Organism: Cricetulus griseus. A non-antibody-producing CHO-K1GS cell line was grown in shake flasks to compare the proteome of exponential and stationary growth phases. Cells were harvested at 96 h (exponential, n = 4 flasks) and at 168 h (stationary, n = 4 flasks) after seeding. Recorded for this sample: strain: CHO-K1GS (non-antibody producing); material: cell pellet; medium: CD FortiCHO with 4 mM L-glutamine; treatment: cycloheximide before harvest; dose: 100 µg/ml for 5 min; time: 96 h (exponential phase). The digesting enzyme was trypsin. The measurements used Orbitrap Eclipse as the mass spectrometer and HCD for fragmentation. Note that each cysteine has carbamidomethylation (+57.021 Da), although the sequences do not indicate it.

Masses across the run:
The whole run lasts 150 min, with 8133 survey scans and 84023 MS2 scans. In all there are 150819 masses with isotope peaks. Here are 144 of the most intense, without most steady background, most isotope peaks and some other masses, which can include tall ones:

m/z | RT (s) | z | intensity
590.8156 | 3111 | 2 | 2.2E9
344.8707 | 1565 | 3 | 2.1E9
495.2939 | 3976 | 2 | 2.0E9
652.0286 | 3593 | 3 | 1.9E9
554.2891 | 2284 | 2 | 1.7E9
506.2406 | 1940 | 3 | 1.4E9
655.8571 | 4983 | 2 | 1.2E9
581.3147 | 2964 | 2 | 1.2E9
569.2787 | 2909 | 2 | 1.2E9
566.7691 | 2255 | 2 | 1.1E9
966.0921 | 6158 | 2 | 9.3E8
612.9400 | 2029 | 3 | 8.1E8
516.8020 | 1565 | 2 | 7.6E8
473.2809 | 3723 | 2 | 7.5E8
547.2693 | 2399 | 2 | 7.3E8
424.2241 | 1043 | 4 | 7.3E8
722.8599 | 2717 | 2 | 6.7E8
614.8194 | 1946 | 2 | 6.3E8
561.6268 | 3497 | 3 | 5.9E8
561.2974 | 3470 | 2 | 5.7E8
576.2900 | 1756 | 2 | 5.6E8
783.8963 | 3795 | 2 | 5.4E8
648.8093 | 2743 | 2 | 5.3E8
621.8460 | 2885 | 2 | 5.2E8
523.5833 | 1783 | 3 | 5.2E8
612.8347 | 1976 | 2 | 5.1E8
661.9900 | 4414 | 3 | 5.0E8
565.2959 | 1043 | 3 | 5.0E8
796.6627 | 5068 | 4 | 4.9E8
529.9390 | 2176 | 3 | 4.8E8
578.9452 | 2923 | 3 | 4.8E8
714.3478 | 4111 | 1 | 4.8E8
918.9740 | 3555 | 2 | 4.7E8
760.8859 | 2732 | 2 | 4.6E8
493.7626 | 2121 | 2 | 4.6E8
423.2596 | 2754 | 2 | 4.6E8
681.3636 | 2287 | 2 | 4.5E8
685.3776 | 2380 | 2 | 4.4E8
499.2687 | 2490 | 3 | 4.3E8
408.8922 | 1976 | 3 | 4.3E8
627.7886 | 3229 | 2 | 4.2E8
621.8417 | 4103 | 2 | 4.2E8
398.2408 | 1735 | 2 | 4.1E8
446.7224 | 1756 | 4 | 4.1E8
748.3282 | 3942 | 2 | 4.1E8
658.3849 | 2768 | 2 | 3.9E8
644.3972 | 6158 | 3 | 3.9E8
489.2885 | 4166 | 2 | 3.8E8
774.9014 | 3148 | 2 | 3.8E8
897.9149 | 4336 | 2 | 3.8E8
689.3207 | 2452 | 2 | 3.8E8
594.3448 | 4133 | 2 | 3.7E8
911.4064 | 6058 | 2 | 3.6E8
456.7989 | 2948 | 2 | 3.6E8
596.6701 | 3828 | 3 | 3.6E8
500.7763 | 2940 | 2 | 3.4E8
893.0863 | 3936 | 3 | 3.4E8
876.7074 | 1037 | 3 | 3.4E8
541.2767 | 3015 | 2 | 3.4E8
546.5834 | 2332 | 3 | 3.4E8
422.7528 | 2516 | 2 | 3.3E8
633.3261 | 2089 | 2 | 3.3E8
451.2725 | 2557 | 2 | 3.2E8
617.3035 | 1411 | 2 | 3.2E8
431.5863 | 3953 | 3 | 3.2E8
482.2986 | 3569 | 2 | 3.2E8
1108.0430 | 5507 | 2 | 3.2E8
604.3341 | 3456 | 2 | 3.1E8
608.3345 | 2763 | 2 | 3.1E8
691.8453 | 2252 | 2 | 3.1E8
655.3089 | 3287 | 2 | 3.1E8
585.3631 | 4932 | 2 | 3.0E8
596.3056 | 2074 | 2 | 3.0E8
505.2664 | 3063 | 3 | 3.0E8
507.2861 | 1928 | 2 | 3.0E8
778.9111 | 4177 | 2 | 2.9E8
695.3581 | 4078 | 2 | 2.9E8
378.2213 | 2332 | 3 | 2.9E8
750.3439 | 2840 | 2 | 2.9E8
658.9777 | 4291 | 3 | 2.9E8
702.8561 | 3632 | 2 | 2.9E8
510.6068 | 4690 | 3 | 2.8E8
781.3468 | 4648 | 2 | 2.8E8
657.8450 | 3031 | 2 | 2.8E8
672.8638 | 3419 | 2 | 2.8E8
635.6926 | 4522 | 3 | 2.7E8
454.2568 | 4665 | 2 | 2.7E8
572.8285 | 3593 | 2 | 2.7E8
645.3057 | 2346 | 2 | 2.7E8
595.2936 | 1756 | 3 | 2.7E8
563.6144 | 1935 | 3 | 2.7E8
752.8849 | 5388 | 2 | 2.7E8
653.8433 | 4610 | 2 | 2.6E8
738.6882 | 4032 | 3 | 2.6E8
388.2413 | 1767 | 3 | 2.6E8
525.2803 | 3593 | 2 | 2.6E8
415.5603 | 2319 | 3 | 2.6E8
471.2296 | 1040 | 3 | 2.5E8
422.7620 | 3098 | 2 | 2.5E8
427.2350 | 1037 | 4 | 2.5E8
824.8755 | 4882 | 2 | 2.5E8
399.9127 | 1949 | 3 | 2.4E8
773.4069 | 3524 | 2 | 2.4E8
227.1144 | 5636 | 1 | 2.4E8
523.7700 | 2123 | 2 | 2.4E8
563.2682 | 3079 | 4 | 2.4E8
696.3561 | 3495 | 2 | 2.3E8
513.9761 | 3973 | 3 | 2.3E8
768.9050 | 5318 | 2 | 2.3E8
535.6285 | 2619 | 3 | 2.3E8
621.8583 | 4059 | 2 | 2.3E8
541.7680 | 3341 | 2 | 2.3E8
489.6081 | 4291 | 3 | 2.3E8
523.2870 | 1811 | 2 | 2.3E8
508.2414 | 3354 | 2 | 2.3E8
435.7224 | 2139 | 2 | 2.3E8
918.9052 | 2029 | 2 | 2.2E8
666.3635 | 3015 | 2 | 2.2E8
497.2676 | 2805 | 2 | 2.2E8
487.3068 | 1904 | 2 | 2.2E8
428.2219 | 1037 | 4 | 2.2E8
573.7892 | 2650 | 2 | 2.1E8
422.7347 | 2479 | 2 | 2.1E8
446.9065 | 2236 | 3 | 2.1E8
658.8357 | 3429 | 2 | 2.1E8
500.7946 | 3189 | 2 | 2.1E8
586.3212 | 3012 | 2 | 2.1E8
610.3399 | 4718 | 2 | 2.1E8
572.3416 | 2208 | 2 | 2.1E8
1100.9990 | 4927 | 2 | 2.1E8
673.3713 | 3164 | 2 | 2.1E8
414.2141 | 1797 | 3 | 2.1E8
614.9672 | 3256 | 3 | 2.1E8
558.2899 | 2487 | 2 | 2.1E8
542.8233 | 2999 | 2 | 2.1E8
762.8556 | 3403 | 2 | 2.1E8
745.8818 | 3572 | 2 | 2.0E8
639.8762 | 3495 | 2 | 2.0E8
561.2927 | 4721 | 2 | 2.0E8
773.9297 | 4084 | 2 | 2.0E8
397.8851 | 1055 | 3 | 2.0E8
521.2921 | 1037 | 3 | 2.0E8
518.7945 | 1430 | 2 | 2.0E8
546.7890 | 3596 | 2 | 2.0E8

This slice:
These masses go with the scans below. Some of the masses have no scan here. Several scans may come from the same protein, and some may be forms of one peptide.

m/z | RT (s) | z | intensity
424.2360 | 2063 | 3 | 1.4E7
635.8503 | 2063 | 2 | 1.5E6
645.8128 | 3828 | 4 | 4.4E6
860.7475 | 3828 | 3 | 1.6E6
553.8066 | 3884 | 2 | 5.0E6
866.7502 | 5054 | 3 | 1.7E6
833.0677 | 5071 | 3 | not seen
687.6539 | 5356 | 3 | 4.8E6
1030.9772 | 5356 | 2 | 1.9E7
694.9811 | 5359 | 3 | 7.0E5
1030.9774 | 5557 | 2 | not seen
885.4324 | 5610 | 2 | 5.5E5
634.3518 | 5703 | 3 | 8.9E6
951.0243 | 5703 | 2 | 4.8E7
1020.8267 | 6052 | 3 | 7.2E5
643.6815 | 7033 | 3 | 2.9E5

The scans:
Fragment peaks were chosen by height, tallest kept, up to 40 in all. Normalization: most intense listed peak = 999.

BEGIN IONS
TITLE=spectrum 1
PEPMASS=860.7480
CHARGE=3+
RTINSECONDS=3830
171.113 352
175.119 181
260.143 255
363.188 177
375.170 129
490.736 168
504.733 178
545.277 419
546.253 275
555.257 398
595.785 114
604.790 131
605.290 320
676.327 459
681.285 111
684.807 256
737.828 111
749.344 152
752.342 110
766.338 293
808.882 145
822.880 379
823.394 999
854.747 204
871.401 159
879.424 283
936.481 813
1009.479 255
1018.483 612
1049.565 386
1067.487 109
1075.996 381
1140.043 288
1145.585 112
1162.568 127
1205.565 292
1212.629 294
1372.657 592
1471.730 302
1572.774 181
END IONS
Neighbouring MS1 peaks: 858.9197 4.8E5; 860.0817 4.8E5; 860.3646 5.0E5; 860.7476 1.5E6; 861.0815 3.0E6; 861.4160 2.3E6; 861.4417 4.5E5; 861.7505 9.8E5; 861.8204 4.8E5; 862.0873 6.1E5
Interpretation: AVMKDPNDHTVCYLLFANQSEK
Confidence in the match: near certain
Peak annotations:
mz,ion
171.113,b_2
260.143,internal MK
363.188,y_3
375.170,internal MKD
504.733,b_9^2
545.277,b_5
546.253,b_10-H2O^2
555.257,b_10^2
595.785,b_11-H2O^2
604.790,b_11^2
605.290,y_5
676.327,y_6
684.807,b_12^2
766.338,b_13^2
822.880,b_14^2
823.394,y_7
854.747,parent-H2O^3
871.401,b_8
879.424,b_15^2
936.481,y_8
1009.479,y_17-H2O^2
1018.483,y_17^2
1049.565,y_9
1067.487,y_18-NH3^2
1075.996,y_18^2
1140.043,y_19^2
1205.565,y_20^2
1212.629,y_10
1372.657,y_11
1471.730,y_12
1572.774,y_13

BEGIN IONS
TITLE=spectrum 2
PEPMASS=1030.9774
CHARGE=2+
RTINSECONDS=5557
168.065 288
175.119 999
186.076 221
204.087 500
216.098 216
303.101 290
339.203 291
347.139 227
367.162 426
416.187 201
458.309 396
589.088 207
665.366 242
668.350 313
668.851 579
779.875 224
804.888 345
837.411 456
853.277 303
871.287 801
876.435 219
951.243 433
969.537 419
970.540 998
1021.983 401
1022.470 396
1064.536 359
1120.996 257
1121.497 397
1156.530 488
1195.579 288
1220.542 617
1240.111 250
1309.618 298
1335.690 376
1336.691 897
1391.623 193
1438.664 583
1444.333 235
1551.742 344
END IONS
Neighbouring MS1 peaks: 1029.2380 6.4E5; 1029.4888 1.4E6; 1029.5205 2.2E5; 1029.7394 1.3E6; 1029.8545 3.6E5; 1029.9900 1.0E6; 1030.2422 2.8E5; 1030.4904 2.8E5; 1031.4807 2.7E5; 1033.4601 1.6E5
Interpretation: MSQYLENMNIGDTIEFR
Confidence in the match: near certain
Peak annotations:
mz,ion
175.119,y_1
347.139,b_3
665.366,y_5
837.411,y_7
1022.470,parent-NH3^2
1064.536,y_9
1195.579,y_10
1309.618,y_11
1438.664,y_12
1551.742,y_13

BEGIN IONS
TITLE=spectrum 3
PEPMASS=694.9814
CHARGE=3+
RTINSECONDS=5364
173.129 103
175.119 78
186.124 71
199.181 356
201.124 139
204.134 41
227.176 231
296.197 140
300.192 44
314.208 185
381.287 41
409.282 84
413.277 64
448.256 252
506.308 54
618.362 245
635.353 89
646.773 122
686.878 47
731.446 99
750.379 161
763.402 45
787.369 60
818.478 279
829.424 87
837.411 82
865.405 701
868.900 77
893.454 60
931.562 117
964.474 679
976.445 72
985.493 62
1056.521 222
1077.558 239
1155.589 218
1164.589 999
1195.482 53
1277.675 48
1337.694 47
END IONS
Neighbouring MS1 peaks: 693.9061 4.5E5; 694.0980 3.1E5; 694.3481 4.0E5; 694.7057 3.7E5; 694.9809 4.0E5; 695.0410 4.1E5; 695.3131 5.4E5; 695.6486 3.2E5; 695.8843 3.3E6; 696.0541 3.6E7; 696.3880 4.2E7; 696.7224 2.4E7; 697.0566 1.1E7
Interpretation: MSQYLENMNIGDTIEFR + a sodium ion in place of a proton (+21.982 Da) (site open)
Confidence in the match: toss-up
Peak annotations:
mz,ion
175.119,y_1
787.369,y_13^2
837.411,y_7
868.900,y_14^2
976.445,y_16^2

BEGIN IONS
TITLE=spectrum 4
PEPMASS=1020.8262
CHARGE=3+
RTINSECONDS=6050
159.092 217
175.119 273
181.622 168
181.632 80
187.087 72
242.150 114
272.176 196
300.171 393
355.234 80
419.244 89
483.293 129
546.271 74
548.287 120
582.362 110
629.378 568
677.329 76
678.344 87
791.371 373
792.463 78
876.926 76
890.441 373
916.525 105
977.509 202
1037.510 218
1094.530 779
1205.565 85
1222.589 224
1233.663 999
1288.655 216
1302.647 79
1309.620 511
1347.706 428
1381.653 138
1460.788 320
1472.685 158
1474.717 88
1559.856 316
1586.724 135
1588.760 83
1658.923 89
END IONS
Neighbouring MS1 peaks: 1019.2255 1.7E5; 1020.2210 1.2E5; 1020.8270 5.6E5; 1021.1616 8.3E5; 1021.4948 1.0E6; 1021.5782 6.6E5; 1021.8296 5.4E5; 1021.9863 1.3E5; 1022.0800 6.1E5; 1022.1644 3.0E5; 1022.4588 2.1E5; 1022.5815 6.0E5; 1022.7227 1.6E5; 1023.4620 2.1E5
Interpretation: LWYTVDKAPDVWNYSQGFVNEEMIR
Confidence in the match: near certain
Peak annotations:
mz,ion
159.092,imm W
175.119,y_1
272.176,a_2
300.171,b_2
419.244,y_3
546.271,b_4-H2O
548.287,y_4
677.329,y_5
791.371,y_6
890.441,y_7
977.509,b_8
1037.510,y_8
1094.530,y_9
1205.565,y_10-NH3
1222.589,y_10
1288.655,b_11
1309.620,y_11
1472.685,y_12
1586.724,y_13
Probably co-isolated: LQAAVVLNPGYSSIPPIFR, charge 2, m/z 1021.58; its peaks: b_2 242.150, b_5 483.293, b_6 582.362, y_5 629.378, y_8 916.525, y_11 1233.663, y_12 1347.706, y_13 1460.788, y_14 1559.856, y_15 1658.923

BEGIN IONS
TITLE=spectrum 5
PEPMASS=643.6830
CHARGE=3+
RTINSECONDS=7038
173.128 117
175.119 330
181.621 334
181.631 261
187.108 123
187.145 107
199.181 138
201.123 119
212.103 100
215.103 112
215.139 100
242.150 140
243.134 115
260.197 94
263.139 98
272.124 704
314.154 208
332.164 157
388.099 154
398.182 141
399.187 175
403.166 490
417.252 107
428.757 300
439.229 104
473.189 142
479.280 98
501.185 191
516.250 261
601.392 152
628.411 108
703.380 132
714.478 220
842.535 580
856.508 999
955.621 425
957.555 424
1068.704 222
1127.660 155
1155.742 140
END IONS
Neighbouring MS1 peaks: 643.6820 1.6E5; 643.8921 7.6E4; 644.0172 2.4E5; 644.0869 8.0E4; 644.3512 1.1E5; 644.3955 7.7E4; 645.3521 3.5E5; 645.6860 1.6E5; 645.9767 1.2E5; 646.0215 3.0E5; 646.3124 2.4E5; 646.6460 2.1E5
Interpretation: (+27.99)-SVGMIAGGTGITPMLQVIR
Confidence in the match: toss-up
Not ruled out: S(+27.99)VGMIAGGTGITPMLQVIR (long shot)
Peak annotations, taking the likeliest candidate:
mz,ion
175.119,y_1
187.108,a_2
187.145,internal IT-CO
215.103,b_2
215.139,internal IT
242.150,internal LQ
272.124,b_3
403.166,b_4
428.757,y_7^2
479.280,y_8^2
516.250,b_5
628.411,y_5
856.508,y_7
957.555,y_8
1127.660,y_10

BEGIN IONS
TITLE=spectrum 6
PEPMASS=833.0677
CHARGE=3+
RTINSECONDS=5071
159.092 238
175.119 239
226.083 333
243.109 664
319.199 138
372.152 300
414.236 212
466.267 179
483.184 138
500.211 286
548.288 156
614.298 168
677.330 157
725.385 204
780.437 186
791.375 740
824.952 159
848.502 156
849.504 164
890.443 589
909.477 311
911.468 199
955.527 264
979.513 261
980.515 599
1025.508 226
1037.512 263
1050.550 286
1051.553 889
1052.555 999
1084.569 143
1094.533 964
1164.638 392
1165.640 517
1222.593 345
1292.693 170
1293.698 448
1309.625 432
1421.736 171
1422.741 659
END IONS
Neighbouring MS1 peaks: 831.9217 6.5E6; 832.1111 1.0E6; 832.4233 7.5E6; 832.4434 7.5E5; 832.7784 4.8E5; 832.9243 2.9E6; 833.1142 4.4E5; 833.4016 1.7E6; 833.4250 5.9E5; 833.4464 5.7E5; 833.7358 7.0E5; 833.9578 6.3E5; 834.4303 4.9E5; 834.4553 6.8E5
Compared with scan 4, this peptide measures about 563.28 Da lighter. Recurring here: scan 4's y_4, y_5, y_6, y_7, y_8, y_9, y_10 and y_11. Shifted by that mass: scan 4's b_8 to 414.236 (b_4 here), b_11 to 725.385 (b_7 here).
Interpretation: VDKAPDVWNYSQGFVNEEMIR
Confidence in the match: near certain
Peak annotations:
mz,ion
159.092,imm W
175.119,y_1
414.236,b_4
548.288,y_4
677.330,y_5
725.385,b_7
791.375,y_6
890.443,y_7
911.468,b_8
1025.508,b_9
1037.512,y_8
1094.533,y_9
1222.593,y_10
1309.625,y_11

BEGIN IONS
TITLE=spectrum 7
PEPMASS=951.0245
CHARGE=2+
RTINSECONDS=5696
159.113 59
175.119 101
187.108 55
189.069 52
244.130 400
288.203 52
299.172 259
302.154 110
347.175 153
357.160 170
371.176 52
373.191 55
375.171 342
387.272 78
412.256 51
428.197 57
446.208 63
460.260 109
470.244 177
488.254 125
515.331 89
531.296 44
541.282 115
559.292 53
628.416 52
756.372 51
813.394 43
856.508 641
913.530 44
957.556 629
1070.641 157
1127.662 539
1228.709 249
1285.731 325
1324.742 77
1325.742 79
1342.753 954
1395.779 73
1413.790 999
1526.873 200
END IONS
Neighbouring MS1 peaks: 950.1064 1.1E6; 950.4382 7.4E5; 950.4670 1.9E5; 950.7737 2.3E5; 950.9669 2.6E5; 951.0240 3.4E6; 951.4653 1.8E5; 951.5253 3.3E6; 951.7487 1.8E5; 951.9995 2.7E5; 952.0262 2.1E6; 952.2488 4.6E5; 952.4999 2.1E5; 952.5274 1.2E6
Interpretation: SVGMIAGGTGITPMLQVIR
Confidence in the match: near certain
Peak annotations:
mz,ion
159.113,a_2
175.119,y_1
187.108,b_2
189.069,internal GM
244.130,b_3
288.203,y_2
299.172,internal IAGG
302.154,internal GMI
347.175,a_4
357.160,b_4-H2O
373.191,internal MLQ
375.171,b_4
387.272,y_3
460.260,a_5
470.244,b_5-H2O
488.254,b_5
515.331,y_4
531.296,a_6
541.282,b_6-H2O
559.292,b_6
628.416,y_5
756.372,b_9-H2O
813.394,b_10-H2O
856.508,y_7
957.556,y_8
1070.641,y_9
1127.662,y_10
1228.709,y_11
1285.731,y_12
1324.742,y_13-H2O
1325.742,y_13-H2O iso1
1342.753,y_13
1395.779,y_14-H2O
1413.790,y_14
1526.873,y_15

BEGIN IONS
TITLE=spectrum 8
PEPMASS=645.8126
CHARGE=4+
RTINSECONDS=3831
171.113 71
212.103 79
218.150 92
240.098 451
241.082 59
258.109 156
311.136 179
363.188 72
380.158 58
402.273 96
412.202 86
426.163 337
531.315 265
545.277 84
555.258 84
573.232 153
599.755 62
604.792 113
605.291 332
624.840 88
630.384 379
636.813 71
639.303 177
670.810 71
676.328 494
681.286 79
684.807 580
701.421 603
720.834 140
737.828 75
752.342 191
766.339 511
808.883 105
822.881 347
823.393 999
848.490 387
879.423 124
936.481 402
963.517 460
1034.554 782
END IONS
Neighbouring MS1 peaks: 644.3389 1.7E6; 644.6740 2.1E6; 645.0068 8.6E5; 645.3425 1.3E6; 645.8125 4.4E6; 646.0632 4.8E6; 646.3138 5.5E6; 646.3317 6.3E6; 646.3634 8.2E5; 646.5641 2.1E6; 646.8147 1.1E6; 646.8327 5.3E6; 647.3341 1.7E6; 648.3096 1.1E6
The same neutral mass as scan 1, at another charge and at about the same time. Recurring here: scan 1's b_13^2, b_14^2, b_15^2, y_3, y_5, y_6, y_7 and y_8.
Interpretation: AVMKDPNDHTVCYLLFANQSEK
Confidence in the match: near certain
Peak annotations:
mz,ion
171.113,b_2
212.103,internal PN
363.188,y_3
412.202,y_7^2
545.277,b_5
555.258,b_10^2
604.792,b_11^2
605.291,y_5
676.328,y_6
684.807,b_12^2
766.339,b_13^2
822.881,b_14^2
823.393,y_7
879.423,b_15^2
936.481,y_8
Probably co-isolated: EQADFAVEALAK, charge 2, m/z 646.33; its peaks: y_2 218.150, b_2 258.109, y_4 402.273, y_5 531.315, y_6 630.384, y_7 701.421, y_8 848.490, y_9 963.517, y_10 1034.554

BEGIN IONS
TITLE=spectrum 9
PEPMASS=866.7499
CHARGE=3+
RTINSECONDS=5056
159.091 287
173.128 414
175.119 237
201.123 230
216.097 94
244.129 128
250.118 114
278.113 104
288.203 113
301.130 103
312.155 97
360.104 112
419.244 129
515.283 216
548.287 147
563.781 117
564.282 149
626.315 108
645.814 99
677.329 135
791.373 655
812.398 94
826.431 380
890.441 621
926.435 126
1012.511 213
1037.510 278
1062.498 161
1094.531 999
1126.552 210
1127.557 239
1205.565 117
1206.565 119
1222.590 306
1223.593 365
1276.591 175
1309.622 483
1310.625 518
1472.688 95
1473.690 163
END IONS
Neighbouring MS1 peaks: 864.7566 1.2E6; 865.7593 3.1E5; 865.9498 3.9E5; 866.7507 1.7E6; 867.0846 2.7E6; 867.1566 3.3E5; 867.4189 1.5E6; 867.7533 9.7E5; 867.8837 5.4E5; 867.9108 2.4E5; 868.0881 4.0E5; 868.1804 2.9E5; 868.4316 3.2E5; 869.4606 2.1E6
Compared with scan 6, the neutral mass is about 101.05 Da heavier. Shared peaks include scan 6's y_4, y_5, y_6, y_7, y_8, y_9, y_10 and y_11. Shifted by that mass: scan 6's b_4 to 515.283 (b_5 here), b_7 to 826.431 (b_8 here), b_8 to 1012.511 (b_9 here), b_9 to 1126.552 (b_10 here).
Interpretation: TVDKAPDVWNYSQGFVNEEMIR
Confidence in the match: near certain
Peak annotations:
mz,ion
159.091,imm W
173.128,a_2
175.119,y_1
201.123,b_2
216.097,internal SQ
244.129,internal DK
250.118,internal NY-CO
278.113,internal NY
288.203,y_2
301.130,internal WN
312.155,internal PDV
419.244,y_3
515.283,b_5
548.287,y_4
563.781,b_10^2
564.282,b_10^2 iso1
677.329,y_5
791.373,y_6
826.431,b_8
890.441,y_7
1012.511,b_9
1037.510,y_8
1094.531,y_9
1126.552,b_10
1127.557,b_10 iso1
1205.565,y_10-NH3
1206.565,y_10-NH3 iso1
1222.590,y_10
1223.593,y_10 iso1
1309.622,y_11
1310.625,y_11 iso1
1472.688,y_12
1473.690,y_12 iso1

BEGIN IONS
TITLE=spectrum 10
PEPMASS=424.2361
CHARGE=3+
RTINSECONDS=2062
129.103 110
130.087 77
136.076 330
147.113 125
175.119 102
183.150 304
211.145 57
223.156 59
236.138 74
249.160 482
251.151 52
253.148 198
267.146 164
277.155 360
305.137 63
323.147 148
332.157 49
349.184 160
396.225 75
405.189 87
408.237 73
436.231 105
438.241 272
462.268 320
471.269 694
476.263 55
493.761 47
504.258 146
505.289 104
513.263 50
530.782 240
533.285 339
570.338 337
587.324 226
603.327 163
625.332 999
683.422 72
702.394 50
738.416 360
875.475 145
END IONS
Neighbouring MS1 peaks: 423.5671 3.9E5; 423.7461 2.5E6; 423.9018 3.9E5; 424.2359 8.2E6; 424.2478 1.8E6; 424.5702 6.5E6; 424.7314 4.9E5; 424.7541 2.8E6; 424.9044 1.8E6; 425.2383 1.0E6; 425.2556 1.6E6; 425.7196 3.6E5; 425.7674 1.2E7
Interpretation: PIGQHIYLSSR
Confidence in the match: near certain
Peak annotations:
mz,ion
136.076,imm Y
175.119,y_1
183.150,a_2
211.145,b_2
223.156,internal HI-CO
249.160,internal IY-CO
251.151,internal HI
267.146,b_5^2
277.155,internal IY
323.147,internal GQH
332.157,y_3-NH3
349.184,y_3
396.225,b_4
436.231,internal IGQH
438.241,y_7^2
462.268,y_4
493.761,y_8-NH3^2
505.289,a_5
530.782,y_9^2
533.285,b_5
587.324,y_10^2
625.332,y_5
738.416,y_6
875.475,y_7

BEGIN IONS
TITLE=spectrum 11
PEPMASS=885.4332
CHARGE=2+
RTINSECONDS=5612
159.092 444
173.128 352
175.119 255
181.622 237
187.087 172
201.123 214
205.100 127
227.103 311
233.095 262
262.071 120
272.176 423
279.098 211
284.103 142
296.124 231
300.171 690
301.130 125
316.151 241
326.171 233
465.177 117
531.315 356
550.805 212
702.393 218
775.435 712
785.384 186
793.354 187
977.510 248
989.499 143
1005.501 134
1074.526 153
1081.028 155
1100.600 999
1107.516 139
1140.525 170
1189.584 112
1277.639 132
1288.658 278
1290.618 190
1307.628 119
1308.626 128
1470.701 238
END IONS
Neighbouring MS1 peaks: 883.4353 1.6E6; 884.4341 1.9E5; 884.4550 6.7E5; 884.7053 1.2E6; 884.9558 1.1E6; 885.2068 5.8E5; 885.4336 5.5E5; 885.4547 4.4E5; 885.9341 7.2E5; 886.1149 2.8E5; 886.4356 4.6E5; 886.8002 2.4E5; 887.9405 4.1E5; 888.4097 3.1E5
Compared with scan 4, this peptide measures about 1290.60 Da lighter. Shared peaks include that scan's b_2, b_8 and b_11. Moved by the same mass: scan 4's y_13 to 296.124 (y_2 here).
Interpretation: LWYTVDKAPDVWNY
Confidence in the match: near certain
Peak annotations:
mz,ion
159.092,imm W
272.176,a_2
279.098,y_2-NH3
296.124,y_2
300.171,b_2
316.151,internal TVD
465.177,y_3-NH3
793.354,y_6
977.510,b_8
1107.516,y_9
1189.584,b_10
1288.658,b_11
1307.628,y_11
1308.626,y_11 iso1
1470.701,y_12

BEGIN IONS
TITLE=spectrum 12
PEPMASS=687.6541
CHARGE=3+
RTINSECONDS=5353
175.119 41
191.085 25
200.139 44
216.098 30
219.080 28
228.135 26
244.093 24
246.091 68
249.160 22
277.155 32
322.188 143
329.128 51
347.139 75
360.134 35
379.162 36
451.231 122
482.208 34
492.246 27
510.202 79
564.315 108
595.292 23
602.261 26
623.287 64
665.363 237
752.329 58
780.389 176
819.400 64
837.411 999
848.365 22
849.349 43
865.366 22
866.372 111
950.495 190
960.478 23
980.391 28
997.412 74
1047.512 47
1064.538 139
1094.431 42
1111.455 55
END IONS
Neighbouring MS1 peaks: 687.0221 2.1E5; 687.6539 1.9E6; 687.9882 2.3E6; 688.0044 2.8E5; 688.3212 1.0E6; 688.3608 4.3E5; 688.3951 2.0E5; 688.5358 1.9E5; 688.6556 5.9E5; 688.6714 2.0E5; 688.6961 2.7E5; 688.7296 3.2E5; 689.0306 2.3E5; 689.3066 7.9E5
The same neutral mass as scan 2, at another charge, but 3 min earlier. Shared peaks include scan 2's b_3, y_1, y_5, y_7 and y_9.
Interpretation: MSQYLENMNIGDTIEFR
Confidence in the match: near certain
Peak annotations:
mz,ion
175.119,y_1
191.085,a_2
200.139,internal NI-CO
216.098,internal SQ
219.080,b_2
228.135,internal NI
244.093,internal EN
246.091,internal NM
249.160,internal YL-CO
277.155,internal YL
322.188,y_2
329.128,b_3-H2O
347.139,b_3
360.134,internal NMN
379.162,internal SQY
451.231,y_3
482.208,a_4
492.246,internal SQYL
510.202,b_4
564.315,y_4
595.292,a_5
623.287,b_5
665.363,y_5
752.329,b_6
780.389,y_6
819.400,y_7-H2O
837.411,y_7
848.365,b_7-H2O
849.349,b_7-NH3
866.372,b_7
950.495,y_8
980.391,b_8-NH3
997.412,b_8
1047.512,y_9-NH3
1064.538,y_9
1094.431,b_9-NH3
1111.455,b_9

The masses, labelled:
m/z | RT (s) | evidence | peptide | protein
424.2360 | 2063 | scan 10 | PIGQHIYLSSR | NADH-cytochrome b5 reductase (A0A061IGK9)
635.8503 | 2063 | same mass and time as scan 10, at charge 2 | PIGQHIYLSSR | NADH-cytochrome b5 reductase (A0A061IGK9)
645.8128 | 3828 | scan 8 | AVMKDPNDHTVCYLLFANQSEK | NADH-cytochrome b5 reductase (A0A061IGK9)
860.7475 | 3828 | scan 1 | AVMKDPNDHTVCYLLFANQSEK | NADH-cytochrome b5 reductase (A0A061IGK9)
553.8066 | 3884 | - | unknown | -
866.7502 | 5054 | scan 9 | TVDKAPDVWNYSQGFVNEEMIR | NADH-cytochrome b5 reductase (A0A061IGK9)
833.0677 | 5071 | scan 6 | VDKAPDVWNYSQGFVNEEMIR | NADH-cytochrome b5 reductase (A0A061IGK9)
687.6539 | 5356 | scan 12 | MSQYLENMNIGDTIEFR | NADH-cytochrome b5 reductase (A0A061IGK9)
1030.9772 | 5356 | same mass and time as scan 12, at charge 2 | MSQYLENMNIGDTIEFR | NADH-cytochrome b5 reductase (A0A061IGK9)
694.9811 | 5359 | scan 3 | MSQYLENMNIGDTIEFR with a sodium ion in place of a proton (+21.982 Da) (unlocalised) (only a guess) | NADH-cytochrome b5 reductase (A0A061IGK9), if the peptide is right
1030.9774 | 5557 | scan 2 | MSQYLENMNIGDTIEFR | NADH-cytochrome b5 reductase (A0A061IGK9)
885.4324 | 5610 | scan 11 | LWYTVDKAPDVWNY | NADH-cytochrome b5 reductase (A0A061IGK9)
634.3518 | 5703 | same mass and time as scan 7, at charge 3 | SVGMIAGGTGITPMLQVIR | NADH-cytochrome b5 reductase (A0A061IGK9)
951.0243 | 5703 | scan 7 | SVGMIAGGTGITPMLQVIR | NADH-cytochrome b5 reductase (A0A061IGK9)
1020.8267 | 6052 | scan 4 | LWYTVDKAPDVWNYSQGFVNEEMIR | NADH-cytochrome b5 reductase (A0A061IGK9)
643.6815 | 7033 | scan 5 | (+27.99)-SVGMIAGGTGITPMLQVIR (site uncertain) | NADH-cytochrome b5 reductase (A0A061IGK9)

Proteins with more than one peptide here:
- Scans 1, 2, 4, 5, 6, 7, 8, 9, 10, 11 and 12: 8 peptides of NADH-cytochrome b5 reductase (H671_2g7251, A0A061IGK9). These scans cover residues 108-118, 161-177, 208-248 and 269-293 of its 335 residues. Scan 3 may belong here too.